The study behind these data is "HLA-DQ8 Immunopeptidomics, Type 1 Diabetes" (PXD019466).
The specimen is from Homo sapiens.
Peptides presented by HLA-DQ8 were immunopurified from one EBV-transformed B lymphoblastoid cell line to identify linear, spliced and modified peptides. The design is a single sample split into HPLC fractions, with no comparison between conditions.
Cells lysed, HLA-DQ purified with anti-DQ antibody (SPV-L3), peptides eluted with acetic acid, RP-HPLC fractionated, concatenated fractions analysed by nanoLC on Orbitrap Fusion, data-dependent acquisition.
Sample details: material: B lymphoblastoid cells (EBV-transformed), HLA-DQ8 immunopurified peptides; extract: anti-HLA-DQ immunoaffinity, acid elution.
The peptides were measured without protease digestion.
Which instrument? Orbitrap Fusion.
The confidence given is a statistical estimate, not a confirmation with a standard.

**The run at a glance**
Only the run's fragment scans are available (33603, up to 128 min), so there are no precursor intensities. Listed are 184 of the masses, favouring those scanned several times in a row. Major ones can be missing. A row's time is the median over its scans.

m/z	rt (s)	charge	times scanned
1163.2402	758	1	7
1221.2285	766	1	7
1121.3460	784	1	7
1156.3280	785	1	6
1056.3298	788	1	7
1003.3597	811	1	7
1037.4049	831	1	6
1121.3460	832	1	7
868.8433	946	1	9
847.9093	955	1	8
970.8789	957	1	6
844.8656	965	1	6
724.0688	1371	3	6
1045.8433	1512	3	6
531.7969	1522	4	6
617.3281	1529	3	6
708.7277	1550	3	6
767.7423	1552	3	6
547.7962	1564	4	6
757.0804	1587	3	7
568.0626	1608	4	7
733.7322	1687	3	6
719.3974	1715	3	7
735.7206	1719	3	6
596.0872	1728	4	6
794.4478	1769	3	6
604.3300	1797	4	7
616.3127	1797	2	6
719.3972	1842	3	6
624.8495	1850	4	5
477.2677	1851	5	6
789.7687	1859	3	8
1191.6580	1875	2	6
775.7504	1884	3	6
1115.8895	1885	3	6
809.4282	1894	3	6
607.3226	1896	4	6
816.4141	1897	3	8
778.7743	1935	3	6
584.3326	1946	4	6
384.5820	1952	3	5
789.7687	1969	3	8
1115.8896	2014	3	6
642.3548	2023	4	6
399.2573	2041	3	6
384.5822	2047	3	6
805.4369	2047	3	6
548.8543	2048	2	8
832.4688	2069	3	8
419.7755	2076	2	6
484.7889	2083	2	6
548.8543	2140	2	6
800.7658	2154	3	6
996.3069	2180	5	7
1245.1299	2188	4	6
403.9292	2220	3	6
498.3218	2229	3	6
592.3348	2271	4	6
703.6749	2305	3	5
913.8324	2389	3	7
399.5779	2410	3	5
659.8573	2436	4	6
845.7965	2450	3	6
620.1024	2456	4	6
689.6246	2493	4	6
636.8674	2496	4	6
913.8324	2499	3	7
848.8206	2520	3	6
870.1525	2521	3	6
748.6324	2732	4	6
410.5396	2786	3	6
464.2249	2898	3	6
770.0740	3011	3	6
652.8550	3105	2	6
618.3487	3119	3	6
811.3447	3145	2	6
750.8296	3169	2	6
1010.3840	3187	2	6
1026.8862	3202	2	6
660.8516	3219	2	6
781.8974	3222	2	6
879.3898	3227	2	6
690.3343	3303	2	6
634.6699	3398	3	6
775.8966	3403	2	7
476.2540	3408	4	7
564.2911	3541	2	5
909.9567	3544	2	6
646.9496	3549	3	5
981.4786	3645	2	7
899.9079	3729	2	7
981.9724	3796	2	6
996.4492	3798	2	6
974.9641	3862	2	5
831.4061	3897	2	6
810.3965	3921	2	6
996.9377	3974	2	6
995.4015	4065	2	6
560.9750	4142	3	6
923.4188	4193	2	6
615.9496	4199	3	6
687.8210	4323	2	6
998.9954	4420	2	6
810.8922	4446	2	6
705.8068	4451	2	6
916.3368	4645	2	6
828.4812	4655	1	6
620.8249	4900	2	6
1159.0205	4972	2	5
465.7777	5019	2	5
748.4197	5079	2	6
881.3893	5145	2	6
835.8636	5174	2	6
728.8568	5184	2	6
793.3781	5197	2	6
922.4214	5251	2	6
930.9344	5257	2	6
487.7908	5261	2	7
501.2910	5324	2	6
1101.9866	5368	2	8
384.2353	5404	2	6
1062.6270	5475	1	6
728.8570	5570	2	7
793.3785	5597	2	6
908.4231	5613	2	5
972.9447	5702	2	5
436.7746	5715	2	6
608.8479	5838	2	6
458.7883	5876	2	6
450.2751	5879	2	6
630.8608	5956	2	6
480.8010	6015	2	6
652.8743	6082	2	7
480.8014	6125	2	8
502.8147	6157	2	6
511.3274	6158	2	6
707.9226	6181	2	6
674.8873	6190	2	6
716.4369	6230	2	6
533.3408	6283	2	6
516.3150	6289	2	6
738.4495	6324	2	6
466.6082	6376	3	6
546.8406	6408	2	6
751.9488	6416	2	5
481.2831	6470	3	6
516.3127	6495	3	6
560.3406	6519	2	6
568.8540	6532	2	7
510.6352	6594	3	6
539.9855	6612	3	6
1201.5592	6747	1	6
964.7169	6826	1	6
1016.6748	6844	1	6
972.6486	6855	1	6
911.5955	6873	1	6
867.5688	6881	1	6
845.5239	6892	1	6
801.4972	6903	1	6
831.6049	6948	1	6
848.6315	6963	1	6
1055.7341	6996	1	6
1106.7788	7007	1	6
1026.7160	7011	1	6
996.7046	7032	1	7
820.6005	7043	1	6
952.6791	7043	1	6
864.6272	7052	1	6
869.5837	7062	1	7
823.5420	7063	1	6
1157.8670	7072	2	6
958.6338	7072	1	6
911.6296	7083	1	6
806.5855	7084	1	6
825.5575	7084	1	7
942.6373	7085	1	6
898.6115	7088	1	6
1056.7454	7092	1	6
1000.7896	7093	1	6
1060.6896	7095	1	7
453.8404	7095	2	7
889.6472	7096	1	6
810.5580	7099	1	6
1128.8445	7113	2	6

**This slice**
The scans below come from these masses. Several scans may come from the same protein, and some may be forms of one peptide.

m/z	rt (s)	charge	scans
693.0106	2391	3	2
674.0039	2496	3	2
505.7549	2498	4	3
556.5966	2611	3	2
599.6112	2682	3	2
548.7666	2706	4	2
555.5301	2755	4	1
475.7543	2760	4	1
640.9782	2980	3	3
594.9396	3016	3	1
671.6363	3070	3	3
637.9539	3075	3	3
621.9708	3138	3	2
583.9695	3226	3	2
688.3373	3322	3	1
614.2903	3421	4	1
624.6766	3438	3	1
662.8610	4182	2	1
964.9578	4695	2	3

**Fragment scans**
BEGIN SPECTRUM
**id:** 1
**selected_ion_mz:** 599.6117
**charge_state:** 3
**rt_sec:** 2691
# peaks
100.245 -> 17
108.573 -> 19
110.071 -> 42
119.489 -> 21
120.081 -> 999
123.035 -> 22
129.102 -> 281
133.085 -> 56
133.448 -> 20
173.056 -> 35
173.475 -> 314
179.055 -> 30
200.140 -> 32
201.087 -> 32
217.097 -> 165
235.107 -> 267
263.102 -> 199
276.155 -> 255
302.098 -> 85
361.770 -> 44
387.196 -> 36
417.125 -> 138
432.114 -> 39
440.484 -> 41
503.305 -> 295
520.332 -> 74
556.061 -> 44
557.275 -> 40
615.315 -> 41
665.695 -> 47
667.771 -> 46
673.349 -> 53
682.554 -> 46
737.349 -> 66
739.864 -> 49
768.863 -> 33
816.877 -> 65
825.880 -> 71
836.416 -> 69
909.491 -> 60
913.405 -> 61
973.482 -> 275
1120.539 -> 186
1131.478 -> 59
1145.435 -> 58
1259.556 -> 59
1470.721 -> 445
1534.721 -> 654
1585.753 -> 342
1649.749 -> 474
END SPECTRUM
Proposed peptide: FDGDEIFHVDM(+15.99)AKKE (secure)
Fragment ions: 276.16: y2; 737.35: y6; 836.42: y7; 973.48: y8; 1120.54: y9; 1534.72: y13; 263.10: b2; 1649.75: b14; 673.35: y6-CH4SO; 1470.72: y13-CH4SO; 1585.75: y14-CH4SO; 816.88: b14-NH3++; 235.11: a2; 173.06: int DG; 200.14: int AK; 302.10: int GDE; 417.13: int DGDE; 110.07: imm H; 120.08: imm F

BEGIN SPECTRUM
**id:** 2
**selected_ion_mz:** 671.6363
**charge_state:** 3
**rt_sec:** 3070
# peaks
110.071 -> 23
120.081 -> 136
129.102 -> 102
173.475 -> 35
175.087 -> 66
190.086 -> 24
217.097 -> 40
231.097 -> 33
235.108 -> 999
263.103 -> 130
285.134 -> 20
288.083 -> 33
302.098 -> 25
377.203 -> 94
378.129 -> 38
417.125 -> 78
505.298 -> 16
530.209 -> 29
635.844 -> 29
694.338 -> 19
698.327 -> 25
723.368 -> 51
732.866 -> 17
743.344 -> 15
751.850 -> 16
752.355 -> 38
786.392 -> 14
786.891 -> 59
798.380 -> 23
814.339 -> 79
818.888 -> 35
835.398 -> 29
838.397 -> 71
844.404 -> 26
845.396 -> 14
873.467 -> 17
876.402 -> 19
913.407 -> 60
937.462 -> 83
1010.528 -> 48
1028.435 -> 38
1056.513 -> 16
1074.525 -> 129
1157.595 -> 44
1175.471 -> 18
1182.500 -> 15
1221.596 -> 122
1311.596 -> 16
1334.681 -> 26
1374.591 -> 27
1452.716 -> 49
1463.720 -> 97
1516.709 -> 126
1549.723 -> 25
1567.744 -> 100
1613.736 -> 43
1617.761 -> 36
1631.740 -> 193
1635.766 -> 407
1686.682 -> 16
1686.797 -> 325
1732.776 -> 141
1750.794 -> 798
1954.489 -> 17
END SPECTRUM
Proposed peptide: DFDGDEIFHVDM(+15.99)AKKET (secure)
Fragment ions: 377.20: y3; 505.30: y4; 723.37: y6; 838.40: y7; 937.46: y8; 1074.53: y9; 1221.60: y10; 1334.68: y11; 1463.72: y12; 1635.77: y14; 1750.79: y15; 263.10: b2; 378.13: b3; 231.10: y2-H2O; 873.47: y8-CH4SO; 1010.53: y9-CH4SO; 1056.51: y9-H2O; 1157.60: y10-CH4SO; 1617.76: y14-H2O; 1686.80: y15-CH4SO; 1732.78: y15-H2O; 235.11: a2; 285.13: int FH; 288.08: int DGD; 302.10: int GDE; 417.13: int DGDE; 110.07: imm H; 120.08: imm F

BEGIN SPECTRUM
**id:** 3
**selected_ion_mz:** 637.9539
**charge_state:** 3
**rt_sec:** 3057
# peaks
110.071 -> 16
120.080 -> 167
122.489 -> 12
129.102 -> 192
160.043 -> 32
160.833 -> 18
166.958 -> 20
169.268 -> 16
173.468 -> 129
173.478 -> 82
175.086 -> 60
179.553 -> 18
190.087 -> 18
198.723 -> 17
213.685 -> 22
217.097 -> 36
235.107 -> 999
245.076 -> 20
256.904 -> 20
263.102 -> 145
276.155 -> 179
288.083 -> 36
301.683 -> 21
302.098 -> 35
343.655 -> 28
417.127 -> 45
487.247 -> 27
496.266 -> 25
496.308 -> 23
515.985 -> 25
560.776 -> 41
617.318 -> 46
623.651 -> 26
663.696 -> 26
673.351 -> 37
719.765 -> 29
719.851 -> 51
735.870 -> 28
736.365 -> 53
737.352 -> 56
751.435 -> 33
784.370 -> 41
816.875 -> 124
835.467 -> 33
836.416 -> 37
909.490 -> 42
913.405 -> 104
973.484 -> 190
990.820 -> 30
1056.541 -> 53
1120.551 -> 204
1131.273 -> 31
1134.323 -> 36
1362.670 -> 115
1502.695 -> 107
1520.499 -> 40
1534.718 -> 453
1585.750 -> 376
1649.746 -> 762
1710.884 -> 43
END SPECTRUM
Against scan 2, the neutral mass is about 101.05 Da lighter. Recurring here: scan 2's b2. Shifted by that mass: scan 2's y3 to 276.16 (y2 here), y7 to 737.35 (y6 here), y8 to 836.42 (y7 here), y9 to 973.48 (y8 here), y10 to 1120.55 (y9 here).
Proposed peptide: DFDGDEIFHVDM(+15.99)AKKE (secure)
Fragment ions: 276.16: y2; 737.35: y6; 836.42: y7; 973.48: y8; 487.25: y8++; 1120.55: y9; 560.78: y9++; 617.32: y10++; 1362.67: y11; 1534.72: y13; 1649.75: y14; 263.10: b2; 673.35: y6-CH4SO; 1056.54: y9-CH4SO; 1585.75: y14-CH4SO; 235.11: a2; 245.08: int DE; 288.08: int DGD; 302.10: int GDE; 417.13: int DGDE; 110.07: imm H; 120.08: imm F

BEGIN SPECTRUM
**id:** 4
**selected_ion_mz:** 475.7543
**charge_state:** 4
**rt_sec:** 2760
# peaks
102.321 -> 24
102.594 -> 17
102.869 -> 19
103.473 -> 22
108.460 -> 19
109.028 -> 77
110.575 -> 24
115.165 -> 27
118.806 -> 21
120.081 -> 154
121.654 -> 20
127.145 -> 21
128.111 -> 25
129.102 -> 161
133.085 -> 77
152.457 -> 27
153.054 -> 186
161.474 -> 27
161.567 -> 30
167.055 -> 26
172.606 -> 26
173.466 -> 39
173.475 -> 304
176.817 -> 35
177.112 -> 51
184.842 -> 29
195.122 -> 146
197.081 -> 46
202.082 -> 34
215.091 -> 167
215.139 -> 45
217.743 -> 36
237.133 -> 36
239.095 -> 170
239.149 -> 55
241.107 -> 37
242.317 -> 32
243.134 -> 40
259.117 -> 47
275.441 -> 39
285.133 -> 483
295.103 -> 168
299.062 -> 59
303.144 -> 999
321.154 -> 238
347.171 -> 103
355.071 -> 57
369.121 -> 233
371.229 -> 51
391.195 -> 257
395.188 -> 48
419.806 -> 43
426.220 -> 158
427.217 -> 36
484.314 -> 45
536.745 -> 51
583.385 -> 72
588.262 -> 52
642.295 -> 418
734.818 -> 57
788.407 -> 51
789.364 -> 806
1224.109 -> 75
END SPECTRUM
Proposed peptide: LEKIVLDNSVFSEHRN (probable)
Fragment ions: 426.22: y3; 642.30: y5; 789.36: y6; 395.19: y6++; 243.13: b2; 371.23: b3; 484.31: b4; 583.39: b5; 536.75: y9-NH3++; 177.11: b3-H2O++; 215.14: a2; 120.08: imm F

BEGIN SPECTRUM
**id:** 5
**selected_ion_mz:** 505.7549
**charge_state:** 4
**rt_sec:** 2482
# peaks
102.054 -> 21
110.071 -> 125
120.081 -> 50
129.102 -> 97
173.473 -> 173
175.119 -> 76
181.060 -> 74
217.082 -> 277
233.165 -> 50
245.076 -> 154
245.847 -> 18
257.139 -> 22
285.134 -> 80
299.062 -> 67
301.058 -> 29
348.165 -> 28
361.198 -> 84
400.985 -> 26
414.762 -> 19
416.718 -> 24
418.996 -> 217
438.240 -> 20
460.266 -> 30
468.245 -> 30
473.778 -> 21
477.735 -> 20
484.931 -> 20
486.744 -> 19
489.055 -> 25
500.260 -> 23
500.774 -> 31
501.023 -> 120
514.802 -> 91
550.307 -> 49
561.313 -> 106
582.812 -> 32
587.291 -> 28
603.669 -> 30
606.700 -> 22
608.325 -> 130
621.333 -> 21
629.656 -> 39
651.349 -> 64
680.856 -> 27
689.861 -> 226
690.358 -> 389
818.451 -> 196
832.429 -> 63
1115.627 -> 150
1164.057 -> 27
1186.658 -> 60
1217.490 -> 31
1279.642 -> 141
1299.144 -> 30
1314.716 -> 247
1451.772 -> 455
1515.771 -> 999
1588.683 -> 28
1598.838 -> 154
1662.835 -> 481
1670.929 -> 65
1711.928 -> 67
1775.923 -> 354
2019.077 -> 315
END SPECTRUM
Proposed peptide: DEIFHVDM(+15.99)AKKETVWR (secure)
Fragment ions: 175.12: y1; 361.20: y2; 460.27: y3; 561.31: y4; 690.36: y5; 818.45: y6; 473.78: y7++; 582.81: y9++; 1279.64: y10; 689.86: y11++; 1515.77: y12; 1662.84: y13; 1775.92: y14; 245.08: b2; 1314.72: y11-CH4SO; 680.86: y11-H2O++; 1451.77: y12-CH4SO; 1598.84: y13-CH4SO; 1711.93: y14-CH4SO; 217.08: a2; 257.14: int FH-CO; 285.13: int FH; 102.05: imm E; 110.07: imm H; 120.08: imm F

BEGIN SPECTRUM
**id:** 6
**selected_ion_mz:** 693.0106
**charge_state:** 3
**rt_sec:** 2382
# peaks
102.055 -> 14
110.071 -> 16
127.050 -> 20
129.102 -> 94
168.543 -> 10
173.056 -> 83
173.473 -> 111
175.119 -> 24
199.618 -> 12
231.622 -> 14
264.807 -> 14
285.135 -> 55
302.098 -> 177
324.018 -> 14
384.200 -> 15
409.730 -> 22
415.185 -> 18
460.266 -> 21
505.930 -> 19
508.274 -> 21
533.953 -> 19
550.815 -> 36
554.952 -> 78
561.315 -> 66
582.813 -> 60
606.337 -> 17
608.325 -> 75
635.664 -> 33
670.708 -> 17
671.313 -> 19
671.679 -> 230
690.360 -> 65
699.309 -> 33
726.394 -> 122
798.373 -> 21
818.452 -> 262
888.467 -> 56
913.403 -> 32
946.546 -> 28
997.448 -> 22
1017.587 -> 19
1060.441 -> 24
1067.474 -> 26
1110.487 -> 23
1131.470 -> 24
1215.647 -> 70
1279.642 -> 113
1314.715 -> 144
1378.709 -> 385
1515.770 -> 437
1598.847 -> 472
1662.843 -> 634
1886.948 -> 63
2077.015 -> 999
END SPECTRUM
Relative to scan 5, the neutral mass is about 57.02 Da heavier. The peaks in common include scan 5's y3, y4, y5, y6, y9++, y10, y12 and y13. Moved by the same mass: that scan's b2 to 302.10 (b3 here).
Proposed peptide: GDEIFHVDM(+15.99)AKKETVWR (secure)
Fragment ions: 175.12: y1; 460.27: y3; 561.32: y4; 690.36: y5; 818.45: y6; 409.73: y6++; 946.55: y7; 1017.59: y8; 582.81: y9++; 1279.64: y10; 1378.71: y11; 1515.77: y12; 1662.84: y13; 888.47: y14++; 635.66: y15+++; 173.06: b2; 302.10: b3; 415.19: b4; 699.31: b6; 798.37: b7; 913.40: b8; 1060.44: b9; 1131.47: b10; 550.82: y9-CH4SO++; 1215.65: y10-CH4SO; 1314.72: y11-CH4SO; 1598.85: y13-CH4SO; 1886.95: y15-H2O; 1067.47: b10-CH4SO; 671.31: a6; 671.68: parent-CH4SO+++; 2077.02: parent; 285.14: int FH; 384.20: int FHV; 102.06: imm E; 110.07: imm H

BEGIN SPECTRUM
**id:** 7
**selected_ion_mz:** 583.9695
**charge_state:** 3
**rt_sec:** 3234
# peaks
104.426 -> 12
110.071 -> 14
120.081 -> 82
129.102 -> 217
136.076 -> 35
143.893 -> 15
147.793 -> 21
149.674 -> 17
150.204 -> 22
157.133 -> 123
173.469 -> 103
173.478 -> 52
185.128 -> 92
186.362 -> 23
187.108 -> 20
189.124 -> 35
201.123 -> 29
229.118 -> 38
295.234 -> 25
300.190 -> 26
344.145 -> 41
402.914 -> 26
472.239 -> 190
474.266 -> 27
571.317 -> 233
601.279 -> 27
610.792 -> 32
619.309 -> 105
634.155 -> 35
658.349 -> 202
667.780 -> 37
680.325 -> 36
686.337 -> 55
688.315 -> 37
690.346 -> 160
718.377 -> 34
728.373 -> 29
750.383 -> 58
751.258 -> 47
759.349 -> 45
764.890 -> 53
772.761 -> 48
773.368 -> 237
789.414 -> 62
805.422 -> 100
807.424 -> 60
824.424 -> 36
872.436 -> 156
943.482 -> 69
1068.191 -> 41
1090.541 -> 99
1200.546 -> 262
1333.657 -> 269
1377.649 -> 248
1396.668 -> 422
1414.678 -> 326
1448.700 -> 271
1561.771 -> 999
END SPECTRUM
Proposed peptide: IATDKEDVAFKDLDVA (secure)
Fragment ions: 189.12: y2; 807.42: y7; 185.13: b2; 773.37: b7; 872.44: b8; 943.48: b9; 472.24: b9++; 1090.54: b10; 1333.66: b12; 1561.77: b14; 789.41: y7-H2O; 157.13: a2; 201.12: int DL-CO; 229.12: int DL; 344.15: int EDV; 120.08: imm F

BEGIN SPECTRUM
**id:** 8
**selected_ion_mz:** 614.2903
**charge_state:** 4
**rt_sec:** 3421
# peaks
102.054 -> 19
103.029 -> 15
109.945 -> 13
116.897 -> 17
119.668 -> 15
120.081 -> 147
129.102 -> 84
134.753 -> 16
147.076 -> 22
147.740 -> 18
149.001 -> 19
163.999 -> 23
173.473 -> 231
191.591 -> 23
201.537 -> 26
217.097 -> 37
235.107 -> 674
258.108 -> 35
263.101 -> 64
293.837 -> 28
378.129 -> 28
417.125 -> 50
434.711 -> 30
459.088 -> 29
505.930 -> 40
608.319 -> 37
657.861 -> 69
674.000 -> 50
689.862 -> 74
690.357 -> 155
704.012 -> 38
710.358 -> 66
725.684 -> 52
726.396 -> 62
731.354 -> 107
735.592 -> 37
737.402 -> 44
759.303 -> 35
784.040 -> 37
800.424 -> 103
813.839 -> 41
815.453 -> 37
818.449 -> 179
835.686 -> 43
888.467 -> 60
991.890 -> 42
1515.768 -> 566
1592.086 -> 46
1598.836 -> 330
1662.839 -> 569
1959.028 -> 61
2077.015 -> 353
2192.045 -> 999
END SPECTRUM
Compared with scan 6, the neutral mass is about 377.12 Da heavier. The peaks in common include that scan's y5, y6, y12, y13 and y14++.
Proposed peptide: DFDGDEIFHVDM(+15.99)AKKETVWR (probable)
Fragment ions: 690.36: y5; 818.45: y6; 689.86: y11++; 1515.77: y12; 505.93: y12+++; 1662.84: y13; 888.47: y14++; 674.00: y16+++; 2077.02: y17; 2192.05: y18; 731.35: y18+++; 263.10: b2; 378.13: b3; 657.86: y11-CH4SO++; 1598.84: y13-CH4SO; 235.11: a2; 417.13: int DGDE; 102.05: imm E; 120.08: imm F

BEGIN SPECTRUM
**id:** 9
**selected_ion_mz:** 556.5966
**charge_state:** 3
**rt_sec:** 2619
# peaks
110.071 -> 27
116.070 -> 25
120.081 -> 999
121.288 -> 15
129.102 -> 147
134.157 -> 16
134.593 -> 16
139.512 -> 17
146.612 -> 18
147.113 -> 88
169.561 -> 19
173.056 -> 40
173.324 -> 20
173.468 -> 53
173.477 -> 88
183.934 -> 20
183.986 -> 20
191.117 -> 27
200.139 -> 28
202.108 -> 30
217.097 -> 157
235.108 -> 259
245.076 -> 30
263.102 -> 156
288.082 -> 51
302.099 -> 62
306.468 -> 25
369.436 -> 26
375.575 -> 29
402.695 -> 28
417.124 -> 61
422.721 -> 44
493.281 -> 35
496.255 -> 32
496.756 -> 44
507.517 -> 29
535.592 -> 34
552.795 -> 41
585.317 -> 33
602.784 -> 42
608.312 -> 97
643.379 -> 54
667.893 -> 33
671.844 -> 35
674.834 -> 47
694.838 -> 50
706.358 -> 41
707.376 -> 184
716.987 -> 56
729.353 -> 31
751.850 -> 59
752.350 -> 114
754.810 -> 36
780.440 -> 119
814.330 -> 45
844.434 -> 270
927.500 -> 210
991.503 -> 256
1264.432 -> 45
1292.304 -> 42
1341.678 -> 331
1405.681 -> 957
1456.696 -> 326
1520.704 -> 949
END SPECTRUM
Compared with scan 1, this peptide measures about 129.05 Da lighter. Shared peaks include scan 1's b2. Moved by the same mass: that scan's y2 to 147.11 (y1 here), y6 to 608.31 (y5 here), y7 to 707.38 (y6 here), y8 to 844.43 (y7 here), y9 to 991.50 (y8 here).
Proposed peptide: FDGDEIFHVDM(+15.99)AKK (secure)
Fragment ions: 147.11: y1; 493.28: y4; 608.31: y5; 707.38: y6; 844.43: y7; 422.72: y7++; 991.50: y8; 496.26: y8++; 552.80: y9++; 674.83: y11++; 1405.68: y12; 1520.70: y13; 263.10: b2; 129.10: y1-H2O; 643.38: y6-CH4SO; 780.44: y7-CH4SO; 927.50: y8-CH4SO; 1341.68: y12-CH4SO; 751.85: y13-H2O++; 752.35: y13-NH3++; 235.11: a2; 173.06: int DG; 200.14: int AK; 245.08: int DE; 288.08: int DGD; 302.10: int GDE; 417.12: int DGDE; 110.07: imm H; 120.08: imm F

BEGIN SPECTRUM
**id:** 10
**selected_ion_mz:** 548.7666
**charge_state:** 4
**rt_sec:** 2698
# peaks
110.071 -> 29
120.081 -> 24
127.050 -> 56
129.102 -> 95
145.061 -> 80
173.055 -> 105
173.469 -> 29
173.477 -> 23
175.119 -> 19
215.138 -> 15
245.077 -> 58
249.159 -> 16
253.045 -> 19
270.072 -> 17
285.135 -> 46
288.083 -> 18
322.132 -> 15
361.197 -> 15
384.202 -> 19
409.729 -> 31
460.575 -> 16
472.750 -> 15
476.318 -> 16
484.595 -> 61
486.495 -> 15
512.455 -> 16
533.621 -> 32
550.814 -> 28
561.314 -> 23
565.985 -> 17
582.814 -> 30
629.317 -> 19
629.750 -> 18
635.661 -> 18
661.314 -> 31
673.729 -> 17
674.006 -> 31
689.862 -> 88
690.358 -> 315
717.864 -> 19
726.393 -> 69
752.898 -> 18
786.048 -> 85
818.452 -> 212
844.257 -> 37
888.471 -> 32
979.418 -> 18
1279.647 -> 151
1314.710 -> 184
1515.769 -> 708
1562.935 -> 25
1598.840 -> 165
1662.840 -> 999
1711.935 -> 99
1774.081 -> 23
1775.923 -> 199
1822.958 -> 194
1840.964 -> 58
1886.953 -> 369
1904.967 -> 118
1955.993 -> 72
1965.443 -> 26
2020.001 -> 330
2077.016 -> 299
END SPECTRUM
Against scan 6, this peptide measures about 115.03 Da heavier. Recurring here: that scan's y6, y6++, y9++, y10, y12, y13, y14++ and y15+++. Moved by the same mass: scan 6's b2 to 288.08 (b3 here).
Proposed peptide: DGDEIFHVDM(+15.99)AKKETVWR (secure)
Fragment ions: 175.12: y1; 361.20: y2; 561.31: y4; 690.36: y5; 818.45: y6; 409.73: y6++; 582.81: y9++; 1279.65: y10; 689.86: y11++; 1515.77: y12; 1662.84: y13; 1775.92: y14; 888.47: y14++; 1904.97: y15; 635.66: y15+++; 2020.00: y16; 674.01: y16+++; 2077.02: y17; 173.06: b2; 288.08: b3; 550.81: y9-CH4SO++; 1314.71: y11-CH4SO; 1598.84: y13-CH4SO; 1711.94: y14-CH4SO; 1840.96: y15-CH4SO; 1886.95: y15-H2O; 1955.99: y16-CH4SO; 270.07: b3-H2O; 145.06: a2; 245.08: int DE; 285.14: int FH; 384.20: int FHV; 110.07: imm H; 120.08: imm F

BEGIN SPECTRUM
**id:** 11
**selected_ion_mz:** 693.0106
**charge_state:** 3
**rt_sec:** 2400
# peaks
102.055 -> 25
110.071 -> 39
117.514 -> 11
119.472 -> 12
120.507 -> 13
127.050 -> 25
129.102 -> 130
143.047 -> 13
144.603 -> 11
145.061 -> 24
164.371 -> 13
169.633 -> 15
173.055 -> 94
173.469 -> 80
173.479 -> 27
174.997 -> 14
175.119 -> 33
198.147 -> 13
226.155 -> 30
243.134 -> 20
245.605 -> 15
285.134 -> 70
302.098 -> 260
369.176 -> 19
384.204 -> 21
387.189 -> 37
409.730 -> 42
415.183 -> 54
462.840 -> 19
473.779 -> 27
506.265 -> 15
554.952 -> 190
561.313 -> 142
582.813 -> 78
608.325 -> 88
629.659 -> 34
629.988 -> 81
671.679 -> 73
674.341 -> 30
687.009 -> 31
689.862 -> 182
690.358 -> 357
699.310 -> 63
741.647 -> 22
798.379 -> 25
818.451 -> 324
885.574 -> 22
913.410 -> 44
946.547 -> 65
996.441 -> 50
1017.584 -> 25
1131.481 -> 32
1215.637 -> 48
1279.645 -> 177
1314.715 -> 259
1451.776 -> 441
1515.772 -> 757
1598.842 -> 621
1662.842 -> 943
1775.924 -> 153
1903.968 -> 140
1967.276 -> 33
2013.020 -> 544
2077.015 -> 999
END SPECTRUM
The same precursor as scan 6 and at about the same time. The peaks in common include scan 6's y6, y6++, y7, y8, y9++, y10, y12 and y13.
Proposed peptide: GDEIFHVDM(+15.99)AKKETVWR (secure)
Fragment ions: 175.12: y1; 561.31: y4; 690.36: y5; 818.45: y6; 409.73: y6++; 946.55: y7; 473.78: y7++; 1017.58: y8; 582.81: y9++; 1279.65: y10; 689.86: y11++; 1515.77: y12; 1662.84: y13; 1775.92: y14; 173.06: b2; 302.10: b3; 415.18: b4; 699.31: b6; 798.38: b7; 913.41: b8; 1131.48: b10; 1314.72: y11-CH4SO; 1451.78: y12-CH4SO; 1598.84: y13-CH4SO; 996.44: b9-CH4SO; 145.06: a2; 387.19: a4; 671.68: parent-CH4SO+++; 687.01: parent-H2O+++; 2077.02: parent; 243.13: int EI; 285.13: int FH; 384.20: int FHV; 102.06: imm E; 110.07: imm H

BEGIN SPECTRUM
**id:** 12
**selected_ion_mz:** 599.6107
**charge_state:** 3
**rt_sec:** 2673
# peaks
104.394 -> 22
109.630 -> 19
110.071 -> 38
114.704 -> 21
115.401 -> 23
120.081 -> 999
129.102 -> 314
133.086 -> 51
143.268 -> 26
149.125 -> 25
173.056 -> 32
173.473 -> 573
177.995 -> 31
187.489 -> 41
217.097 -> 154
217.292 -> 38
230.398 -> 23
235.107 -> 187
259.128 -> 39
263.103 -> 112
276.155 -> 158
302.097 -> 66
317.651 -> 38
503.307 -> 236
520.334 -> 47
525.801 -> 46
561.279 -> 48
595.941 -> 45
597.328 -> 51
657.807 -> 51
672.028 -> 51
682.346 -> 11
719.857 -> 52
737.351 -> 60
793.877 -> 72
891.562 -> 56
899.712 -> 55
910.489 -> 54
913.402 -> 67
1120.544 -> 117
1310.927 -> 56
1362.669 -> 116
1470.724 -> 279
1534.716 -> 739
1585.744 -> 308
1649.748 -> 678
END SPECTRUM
The same precursor as scan 1 and at about the same time. Shared peaks include scan 1's b2, b14, y2, y6, y9 and y13.
Proposed peptide: FDGDEIFHVDM(+15.99)AKKE (probable)
Fragment ions: 276.16: y2; 737.35: y6; 1120.54: y9; 1362.67: y11; 1534.72: y13; 263.10: b2; 1649.75: b14; 259.13: y2-NH3; 1470.72: y13-CH4SO; 1585.74: y14-CH4SO; 235.11: a2; 173.06: int DG; 302.10: int GDE; 110.07: imm H; 120.08: imm F

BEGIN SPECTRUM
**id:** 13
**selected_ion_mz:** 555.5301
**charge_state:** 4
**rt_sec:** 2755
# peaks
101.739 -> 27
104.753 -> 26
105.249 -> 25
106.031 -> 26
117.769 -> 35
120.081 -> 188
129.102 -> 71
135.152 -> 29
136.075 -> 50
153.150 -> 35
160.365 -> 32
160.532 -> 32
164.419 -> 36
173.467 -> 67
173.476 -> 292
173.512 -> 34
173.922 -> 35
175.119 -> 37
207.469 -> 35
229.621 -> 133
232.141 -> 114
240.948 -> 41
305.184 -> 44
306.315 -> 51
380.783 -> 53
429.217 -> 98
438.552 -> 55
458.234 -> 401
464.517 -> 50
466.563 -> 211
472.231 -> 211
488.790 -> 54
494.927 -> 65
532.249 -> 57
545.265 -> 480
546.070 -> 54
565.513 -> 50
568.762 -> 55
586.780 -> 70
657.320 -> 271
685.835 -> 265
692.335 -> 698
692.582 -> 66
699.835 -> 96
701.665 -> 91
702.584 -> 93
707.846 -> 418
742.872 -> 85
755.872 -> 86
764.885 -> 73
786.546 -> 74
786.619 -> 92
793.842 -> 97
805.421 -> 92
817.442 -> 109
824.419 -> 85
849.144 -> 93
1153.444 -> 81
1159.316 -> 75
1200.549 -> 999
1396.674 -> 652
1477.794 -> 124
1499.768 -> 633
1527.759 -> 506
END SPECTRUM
Proposed peptide: (+42.01)-SRGSSAGFDRHITIFSPEGR (probable)
Fragment ions: 175.12: y1; 232.14: y2; 458.23: y4; 229.62: y4++; 545.27: y5; 692.34: y6; 805.42: y7; 532.25: b10++; 1200.55: b11; 657.32: b12++; 438.55: b12+++; 707.85: b13++; 472.23: b13+++; 1527.76: b14; 1396.67: b13-H2O; 755.87: b14-NH3++; 1499.77: a14; 120.08: imm F

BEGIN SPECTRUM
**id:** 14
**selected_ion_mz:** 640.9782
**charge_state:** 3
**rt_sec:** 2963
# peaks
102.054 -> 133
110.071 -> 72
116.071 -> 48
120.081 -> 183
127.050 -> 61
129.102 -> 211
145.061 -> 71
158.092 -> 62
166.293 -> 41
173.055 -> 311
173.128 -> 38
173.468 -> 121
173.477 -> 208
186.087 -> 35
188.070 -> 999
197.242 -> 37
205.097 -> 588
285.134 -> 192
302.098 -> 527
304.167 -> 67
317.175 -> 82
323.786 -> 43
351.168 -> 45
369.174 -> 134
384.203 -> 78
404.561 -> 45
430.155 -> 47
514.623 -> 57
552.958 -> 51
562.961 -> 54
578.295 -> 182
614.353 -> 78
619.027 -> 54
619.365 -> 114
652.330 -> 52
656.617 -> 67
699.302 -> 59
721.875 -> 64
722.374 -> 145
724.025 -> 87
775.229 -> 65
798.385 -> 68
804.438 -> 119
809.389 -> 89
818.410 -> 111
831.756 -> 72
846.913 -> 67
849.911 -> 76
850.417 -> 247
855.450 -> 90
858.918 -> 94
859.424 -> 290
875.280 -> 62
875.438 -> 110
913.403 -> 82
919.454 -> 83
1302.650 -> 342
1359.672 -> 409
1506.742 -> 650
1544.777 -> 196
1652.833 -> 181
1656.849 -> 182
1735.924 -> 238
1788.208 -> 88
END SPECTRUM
Relative to scan 6, this peptide measures about 156.10 Da lighter. Shared peaks include that scan's b2, b3, b6, b7 and b8. Shifted by that mass: that scan's y3 to 304.17 (y2 here), y12 to 1359.67 (y11 here), y13 to 1506.74 (y12 here).
Proposed peptide: GDEIFHVDM(+15.99)AKKETVW (secure)
Fragment ions: 205.10: y1; 304.17: y2; 1359.67: y11; 1506.74: y12; 173.06: b2; 302.10: b3; 699.30: b6; 798.39: b7; 913.40: b8; 809.39: b14++; 858.92: b15++; 1652.83: b15-CH4SO; 849.91: b15-H2O++; 145.06: a2; 384.20: int FHV; 102.05: imm E; 110.07: imm H; 120.08: imm F

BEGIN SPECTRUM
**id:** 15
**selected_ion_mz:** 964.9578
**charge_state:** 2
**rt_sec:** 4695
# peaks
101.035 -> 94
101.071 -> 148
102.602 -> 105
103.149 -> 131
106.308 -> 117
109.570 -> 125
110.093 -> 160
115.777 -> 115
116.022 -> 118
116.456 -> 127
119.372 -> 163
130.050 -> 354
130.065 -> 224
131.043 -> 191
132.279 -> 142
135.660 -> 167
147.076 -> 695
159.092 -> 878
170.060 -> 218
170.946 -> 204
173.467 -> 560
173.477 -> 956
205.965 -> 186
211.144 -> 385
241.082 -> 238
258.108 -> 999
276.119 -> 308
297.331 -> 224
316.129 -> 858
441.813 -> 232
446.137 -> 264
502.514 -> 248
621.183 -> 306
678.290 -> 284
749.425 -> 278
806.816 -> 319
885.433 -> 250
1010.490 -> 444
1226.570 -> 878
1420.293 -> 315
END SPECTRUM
Proposed peptide: LPLPQEAGGM(+15.99)SELQWEQ (probable)
Fragment ions: 147.08: y1; 276.12: y2; 211.14: b2; 749.43: b7; 1010.49: b10; 1226.57: b12; 130.05: y1-NH3; 258.11: y2-H2O; 316.13: int WE; 101.07: imm Q; 159.09: imm W

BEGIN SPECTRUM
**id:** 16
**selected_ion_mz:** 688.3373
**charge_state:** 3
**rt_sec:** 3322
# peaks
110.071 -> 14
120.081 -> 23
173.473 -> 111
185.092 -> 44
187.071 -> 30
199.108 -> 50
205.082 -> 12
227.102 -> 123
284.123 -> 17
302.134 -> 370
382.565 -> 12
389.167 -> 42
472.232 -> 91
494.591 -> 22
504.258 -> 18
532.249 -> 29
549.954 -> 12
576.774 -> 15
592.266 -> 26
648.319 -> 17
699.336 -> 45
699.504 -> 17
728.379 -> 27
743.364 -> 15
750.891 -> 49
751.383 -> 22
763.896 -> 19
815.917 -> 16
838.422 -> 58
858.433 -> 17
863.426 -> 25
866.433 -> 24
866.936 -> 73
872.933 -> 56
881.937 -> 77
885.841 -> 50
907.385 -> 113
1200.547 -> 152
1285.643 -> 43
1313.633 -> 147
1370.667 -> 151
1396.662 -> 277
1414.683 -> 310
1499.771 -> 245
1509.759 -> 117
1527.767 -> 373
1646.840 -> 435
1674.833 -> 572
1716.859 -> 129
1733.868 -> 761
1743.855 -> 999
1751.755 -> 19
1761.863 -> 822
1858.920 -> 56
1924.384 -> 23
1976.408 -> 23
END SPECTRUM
Relative to scan 13, this peptide measures about 156.10 Da lighter. The peaks in common include scan 13's b10++, b11 and b14. Shifted by that mass: scan 13's y4 to 302.13 (y3 here), y5 to 389.17 (y4 here).
Proposed peptide: (+42.01)-SRGSSAGFDRHITIFSPEG (secure)
Fragment ions: 205.08: y2; 302.13: y3; 389.17: y4; 907.39: b9; 532.25: b10++; 1200.55: b11; 1313.63: b12; 1414.68: b13; 1527.77: b14; 1674.83: b15; 1761.86: b16; 1858.92: b17; 187.07: y2-H2O; 284.12: y3-H2O; 592.27: b11-NH3++; 648.32: b12-H2O++; 1396.66: b13-H2O; 699.34: b13-NH3++; 1509.76: b14-H2O; 1743.86: b16-H2O; 1285.64: a12; 1499.77: a14; 1646.84: a15; 1733.87: a16; 185.09: int SP; 199.11: int PE-CO; 227.10: int PE; 110.07: imm H; 120.08: imm F

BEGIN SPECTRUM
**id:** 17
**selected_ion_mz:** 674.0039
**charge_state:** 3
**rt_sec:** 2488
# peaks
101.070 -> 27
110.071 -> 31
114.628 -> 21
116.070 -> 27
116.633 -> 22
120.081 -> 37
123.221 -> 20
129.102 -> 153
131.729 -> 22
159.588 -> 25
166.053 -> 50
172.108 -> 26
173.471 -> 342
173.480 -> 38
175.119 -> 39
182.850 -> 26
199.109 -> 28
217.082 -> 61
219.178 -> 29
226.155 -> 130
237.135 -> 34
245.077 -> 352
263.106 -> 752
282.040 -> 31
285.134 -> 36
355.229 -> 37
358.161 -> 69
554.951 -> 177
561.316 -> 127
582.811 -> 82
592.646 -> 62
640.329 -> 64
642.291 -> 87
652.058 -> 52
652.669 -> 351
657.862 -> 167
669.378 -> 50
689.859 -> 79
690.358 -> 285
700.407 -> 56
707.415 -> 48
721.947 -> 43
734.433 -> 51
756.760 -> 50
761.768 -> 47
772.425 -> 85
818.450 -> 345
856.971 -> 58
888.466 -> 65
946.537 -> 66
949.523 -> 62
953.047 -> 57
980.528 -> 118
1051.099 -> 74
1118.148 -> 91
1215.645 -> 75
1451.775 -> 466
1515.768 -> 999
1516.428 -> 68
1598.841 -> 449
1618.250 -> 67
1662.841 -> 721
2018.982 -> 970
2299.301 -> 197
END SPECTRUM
The same neutral mass as scan 5, at another charge and at about the same time. The peaks in common include scan 5's y1, y4, y5, y6, y9++, y11++, y12 and y13.
Proposed peptide: DEIFHVDM(+15.99)AKKETVWR (secure)
Fragment ions: 175.12: y1; 561.32: y4; 690.36: y5; 818.45: y6; 946.54: y7; 582.81: y9++; 640.33: y10++; 689.86: y11++; 1515.77: y12; 1662.84: y13; 554.95: y13+++; 888.47: y14++; 592.65: y14+++; 245.08: b2; 358.16: b3; 642.29: b5; 1215.65: y10-CH4SO; 657.86: y11-CH4SO++; 1451.78: y12-CH4SO; 1598.84: y13-CH4SO; 217.08: a2; 652.67: parent-CH4SO+++; 110.07: imm H; 120.08: imm F

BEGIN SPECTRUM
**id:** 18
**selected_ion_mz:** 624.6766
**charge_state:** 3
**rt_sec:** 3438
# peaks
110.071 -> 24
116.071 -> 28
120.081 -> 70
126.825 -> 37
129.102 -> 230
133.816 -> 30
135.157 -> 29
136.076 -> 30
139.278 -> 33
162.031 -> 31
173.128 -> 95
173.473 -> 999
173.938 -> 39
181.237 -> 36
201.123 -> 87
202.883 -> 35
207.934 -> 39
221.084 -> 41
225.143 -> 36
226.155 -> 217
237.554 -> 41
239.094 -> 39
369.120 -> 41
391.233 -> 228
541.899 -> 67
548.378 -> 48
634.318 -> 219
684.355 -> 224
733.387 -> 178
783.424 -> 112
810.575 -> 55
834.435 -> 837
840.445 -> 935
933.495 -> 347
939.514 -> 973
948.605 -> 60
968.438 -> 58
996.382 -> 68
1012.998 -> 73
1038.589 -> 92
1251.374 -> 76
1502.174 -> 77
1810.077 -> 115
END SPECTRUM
Proposed peptide: KPSEIEVGVVTVENPKF (secure)
Fragment ions: 391.23: y3; 634.32: y5; 733.39: y6; 834.44: y7; 933.50: y8; 226.16: b2; 684.36: b6; 783.42: b7; 840.45: b8; 939.51: b9; 1038.59: b10; 173.13: int VT-CO; 201.12: int VT; 120.08: imm F

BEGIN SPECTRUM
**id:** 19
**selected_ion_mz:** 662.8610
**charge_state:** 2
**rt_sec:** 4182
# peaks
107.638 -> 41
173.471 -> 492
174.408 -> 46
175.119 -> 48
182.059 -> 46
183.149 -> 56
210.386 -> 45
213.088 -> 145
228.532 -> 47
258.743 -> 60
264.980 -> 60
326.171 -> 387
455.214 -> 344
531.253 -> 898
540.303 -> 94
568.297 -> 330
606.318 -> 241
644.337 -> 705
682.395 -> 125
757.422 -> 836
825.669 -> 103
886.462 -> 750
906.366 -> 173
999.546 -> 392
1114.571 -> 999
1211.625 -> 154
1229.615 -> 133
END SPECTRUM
Proposed peptide: LPDLEILPSGDR (secure)
Fragment ions: 175.12: y1; 531.25: y5; 644.34: y6; 757.42: y7; 886.46: y8; 999.55: y9; 1114.57: y10; 1211.63: y11; 606.32: y11++; 326.17: b3; 568.30: b5; 183.15: a2; 540.30: a5; 213.09: int PD; 455.21: int PDLE

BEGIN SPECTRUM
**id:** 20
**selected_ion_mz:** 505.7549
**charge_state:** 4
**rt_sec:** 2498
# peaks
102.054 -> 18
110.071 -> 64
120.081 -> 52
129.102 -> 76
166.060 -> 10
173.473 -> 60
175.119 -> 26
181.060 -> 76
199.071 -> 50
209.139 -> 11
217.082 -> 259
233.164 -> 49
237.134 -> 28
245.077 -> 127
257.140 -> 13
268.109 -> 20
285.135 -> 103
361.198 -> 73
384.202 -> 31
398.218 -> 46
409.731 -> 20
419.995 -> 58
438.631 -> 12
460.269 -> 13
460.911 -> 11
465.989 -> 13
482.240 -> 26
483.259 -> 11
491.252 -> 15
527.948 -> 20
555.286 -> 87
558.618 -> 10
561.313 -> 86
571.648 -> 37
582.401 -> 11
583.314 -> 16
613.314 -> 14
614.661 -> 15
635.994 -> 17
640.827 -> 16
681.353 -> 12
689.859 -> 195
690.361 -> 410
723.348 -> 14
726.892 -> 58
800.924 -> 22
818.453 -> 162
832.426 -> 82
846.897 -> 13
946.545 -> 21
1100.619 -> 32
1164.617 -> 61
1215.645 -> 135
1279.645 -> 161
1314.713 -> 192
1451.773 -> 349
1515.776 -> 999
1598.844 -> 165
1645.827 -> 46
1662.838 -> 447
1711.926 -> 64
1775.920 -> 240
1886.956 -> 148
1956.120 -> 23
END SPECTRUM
Same precursor as scan 5 and at about the same time. Recurring here: that scan's y4, y5, y6, y10, y11++, y12, y13 and y14.
Proposed peptide: DEIFHVDM(+15.99)AKKETVWR (secure)
Fragment ions: 175.12: y1; 361.20: y2; 460.27: y3; 561.31: y4; 690.36: y5; 818.45: y6; 409.73: y6++; 946.55: y7; 1164.62: y9; 1279.65: y10; 689.86: y11++; 1515.78: y12; 1662.84: y13; 1775.92: y14; 245.08: b2; 1100.62: y9-CH4SO; 1215.65: y10-CH4SO; 1314.71: y11-CH4SO; 681.35: y11-NH3++; 1451.77: y12-CH4SO; 1598.84: y13-CH4SO; 1645.83: y13-NH3; 1711.93: y14-CH4SO; 1886.96: y15-H2O; 723.35: b6-H2O; 217.08: a2; 209.14: int HV-CO; 237.13: int HV; 257.14: int FH-CO; 285.14: int FH; 384.20: int FHV; 398.22: int IFH; 102.05: imm E; 110.07: imm H; 120.08: imm F

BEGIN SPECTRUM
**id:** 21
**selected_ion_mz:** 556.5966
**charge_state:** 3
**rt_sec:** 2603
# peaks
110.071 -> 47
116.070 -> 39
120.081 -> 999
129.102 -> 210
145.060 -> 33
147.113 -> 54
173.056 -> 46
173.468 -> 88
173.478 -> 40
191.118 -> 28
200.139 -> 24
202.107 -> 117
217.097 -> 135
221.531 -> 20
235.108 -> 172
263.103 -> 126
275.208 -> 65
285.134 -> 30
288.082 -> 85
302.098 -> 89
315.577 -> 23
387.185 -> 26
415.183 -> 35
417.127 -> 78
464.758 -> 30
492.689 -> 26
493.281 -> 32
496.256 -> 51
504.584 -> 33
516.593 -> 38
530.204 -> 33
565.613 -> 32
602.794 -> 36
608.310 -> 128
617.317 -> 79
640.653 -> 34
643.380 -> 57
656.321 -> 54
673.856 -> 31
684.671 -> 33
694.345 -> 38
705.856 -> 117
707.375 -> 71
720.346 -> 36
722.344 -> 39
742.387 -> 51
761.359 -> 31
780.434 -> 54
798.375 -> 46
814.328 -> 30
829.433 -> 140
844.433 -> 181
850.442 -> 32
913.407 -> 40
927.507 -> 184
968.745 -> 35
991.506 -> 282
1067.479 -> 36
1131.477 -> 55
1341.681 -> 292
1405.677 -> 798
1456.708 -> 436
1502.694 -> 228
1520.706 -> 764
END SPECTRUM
Same precursor as scan 9 and at about the same time. Shared peaks include scan 9's y4, y5, y6, y7, y8, y8++, y12 and y13.
Proposed peptide: FDGDEIFHVDM(+15.99)AKK (secure)
Fragment ions: 147.11: y1; 275.21: y2; 493.28: y4; 608.31: y5; 707.38: y6; 844.43: y7; 991.51: y8; 496.26: y8++; 617.32: y10++; 1405.68: y12; 1520.71: y13; 263.10: b2; 129.10: y1-H2O; 643.38: y6-CH4SO; 780.43: y7-CH4SO; 927.51: y8-CH4SO; 1341.68: y12-CH4SO; 694.35: y12-H2O++; 1456.71: y13-CH4SO; 1502.69: y13-H2O; 235.11: a2; 145.06: int DG-CO; 173.06: int DG; 200.14: int AK; 285.13: int FH; 288.08: int DGD; 302.10: int GDE; 415.18: int GDEI; 417.13: int DGDE; 110.07: imm H; 120.08: imm F

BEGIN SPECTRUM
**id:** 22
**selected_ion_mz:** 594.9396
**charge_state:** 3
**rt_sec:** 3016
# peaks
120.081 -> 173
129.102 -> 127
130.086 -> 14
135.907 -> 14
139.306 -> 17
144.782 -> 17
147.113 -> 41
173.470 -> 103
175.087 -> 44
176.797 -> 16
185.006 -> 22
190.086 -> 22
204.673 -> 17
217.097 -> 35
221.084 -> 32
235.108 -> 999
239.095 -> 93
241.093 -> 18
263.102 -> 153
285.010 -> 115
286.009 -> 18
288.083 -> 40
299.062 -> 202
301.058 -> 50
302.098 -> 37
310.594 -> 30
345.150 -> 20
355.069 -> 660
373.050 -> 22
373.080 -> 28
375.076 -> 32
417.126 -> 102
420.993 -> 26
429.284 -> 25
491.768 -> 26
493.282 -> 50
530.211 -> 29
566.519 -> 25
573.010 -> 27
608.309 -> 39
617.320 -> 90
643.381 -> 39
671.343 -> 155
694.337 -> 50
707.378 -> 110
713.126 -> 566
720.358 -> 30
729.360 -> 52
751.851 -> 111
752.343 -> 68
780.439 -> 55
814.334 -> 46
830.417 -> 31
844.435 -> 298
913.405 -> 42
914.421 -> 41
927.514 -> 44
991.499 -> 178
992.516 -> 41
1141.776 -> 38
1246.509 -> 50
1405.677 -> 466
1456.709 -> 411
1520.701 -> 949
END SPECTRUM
Against scan 9, this peptide measures about 115.03 Da heavier. The peaks in common include scan 9's y1, y4, y5, y6, y7, y8, y12 and y13.
Proposed peptide: DFDGDEIFHVDM(+15.99)AKK (secure)
Fragment ions: 147.11: y1; 493.28: y4; 608.31: y5; 707.38: y6; 844.44: y7; 991.50: y8; 617.32: y10++; 1405.68: y12; 1520.70: y13; 263.10: b2; 129.10: y1-H2O; 130.09: y1-NH3; 429.28: y4-CH4SO; 643.38: y6-CH4SO; 780.44: y7-CH4SO; 694.34: y12-H2O++; 1456.71: y13-CH4SO; 751.85: y13-H2O++; 752.34: y13-NH3++; 235.11: a2; 288.08: int DGD; 302.10: int GDE; 417.13: int DGDE; 120.08: imm F

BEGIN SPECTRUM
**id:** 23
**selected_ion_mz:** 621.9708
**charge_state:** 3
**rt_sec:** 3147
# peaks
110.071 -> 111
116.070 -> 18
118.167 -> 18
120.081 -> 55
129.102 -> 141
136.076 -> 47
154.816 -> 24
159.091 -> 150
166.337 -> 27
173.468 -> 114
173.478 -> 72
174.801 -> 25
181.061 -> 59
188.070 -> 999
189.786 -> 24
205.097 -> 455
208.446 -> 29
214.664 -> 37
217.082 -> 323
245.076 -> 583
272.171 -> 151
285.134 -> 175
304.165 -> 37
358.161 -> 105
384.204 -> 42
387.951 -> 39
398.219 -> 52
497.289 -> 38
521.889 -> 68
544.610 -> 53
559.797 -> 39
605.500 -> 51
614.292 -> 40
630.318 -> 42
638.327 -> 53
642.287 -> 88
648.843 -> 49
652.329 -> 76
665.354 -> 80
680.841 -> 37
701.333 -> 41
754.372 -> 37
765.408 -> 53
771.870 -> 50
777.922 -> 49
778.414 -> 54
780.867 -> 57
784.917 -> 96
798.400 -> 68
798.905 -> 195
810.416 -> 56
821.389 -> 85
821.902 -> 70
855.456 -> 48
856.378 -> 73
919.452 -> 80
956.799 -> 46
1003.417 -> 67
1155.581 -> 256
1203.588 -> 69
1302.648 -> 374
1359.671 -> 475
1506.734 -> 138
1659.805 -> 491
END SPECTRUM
Compared with scan 14, the neutral mass is about 57.02 Da lighter. Shared peaks include that scan's y1, y2, y11 and y12. Moved by the same mass, divided by the ion's charge: that scan's b3 to 245.08 (b2 here), b6 to 642.29 (b5 here), b8 to 856.38 (b7 here), b14++ to 780.87 (b13++ here).
Proposed peptide: DEIFHVDM(+15.99)AKKETVW (secure)
Fragment ions: 205.10: y1; 304.17: y2; 1359.67: y11; 1506.73: y12; 810.42: y13++; 245.08: b2; 358.16: b3; 642.29: b5; 856.38: b7; 1003.42: b8; 780.87: b13++; 1659.81: b14; 778.41: y13-CH4SO++; 771.87: b13-H2O++; 217.08: a2; 614.29: a5; 285.13: int FH; 384.20: int FHV; 398.22: int IFH; 497.29: int IFHV; 110.07: imm H; 120.08: imm F; 159.09: imm W

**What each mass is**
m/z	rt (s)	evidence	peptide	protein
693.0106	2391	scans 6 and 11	GDEIFHVDM(+15.99)AKKETVWR	HLA-DRA
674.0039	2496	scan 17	DEIFHVDM(+15.99)AKKETVWR	HLA-DRA
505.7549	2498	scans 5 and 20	DEIFHVDM(+15.99)AKKETVWR	HLA-DRA
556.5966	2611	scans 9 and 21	FDGDEIFHVDM(+15.99)AKK	HLA-DRA
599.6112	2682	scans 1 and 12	FDGDEIFHVDM(+15.99)AKKE	HLA-DRA
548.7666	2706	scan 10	DGDEIFHVDM(+15.99)AKKETVWR	HLA-DRA
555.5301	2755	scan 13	(+42.01)-SRGSSAGFDRHITIFSPEGR	PSMA6
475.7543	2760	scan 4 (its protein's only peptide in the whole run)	LEKIVLDNSVFSEHRN	CLTCL1 (or a close relative) (rests on one peptide)
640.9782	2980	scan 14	GDEIFHVDM(+15.99)AKKETVW	HLA-DRA
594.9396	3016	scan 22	DFDGDEIFHVDM(+15.99)AKK	HLA-DRA
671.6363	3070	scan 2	DFDGDEIFHVDM(+15.99)AKKET	HLA-DRA
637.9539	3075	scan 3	DFDGDEIFHVDM(+15.99)AKKE	HLA-DRA
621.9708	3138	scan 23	DEIFHVDM(+15.99)AKKETVW	HLA-DRA
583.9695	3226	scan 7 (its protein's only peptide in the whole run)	IATDKEDVAFKDLDVA	MDH1 (rests on one peptide)
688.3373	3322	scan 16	(+42.01)-SRGSSAGFDRHITIFSPEG	PSMA6
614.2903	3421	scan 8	DFDGDEIFHVDM(+15.99)AKKETVWR	HLA-DRA
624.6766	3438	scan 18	KPSEIEVGVVTVENPKF	PSMA6
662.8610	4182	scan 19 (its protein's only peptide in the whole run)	LPDLEILPSGDR	ABCC1 (rests on one peptide)
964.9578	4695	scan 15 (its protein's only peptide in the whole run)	LPLPQEAGGM(+15.99)SELQWEQ	MMP7 (rests on one peptide)

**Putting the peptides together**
- Scans 1, 2, 3, 5, 6, 8, 9, 10, 11, 12, 14, 17, 20, 21, 22 and 23: 11 peptides of HLA class II histocompatibility antigen, DR alpha chain (HLA-DRA, P01903). These scans cover residues 50-69 of its 254 residues.
- Scans 13, 16 and 18: 3 peptides of Proteasome subunit alpha type-6 (PSMA6, P60900). These scans cover residues 2-21 and 211-227 of its 246 residues.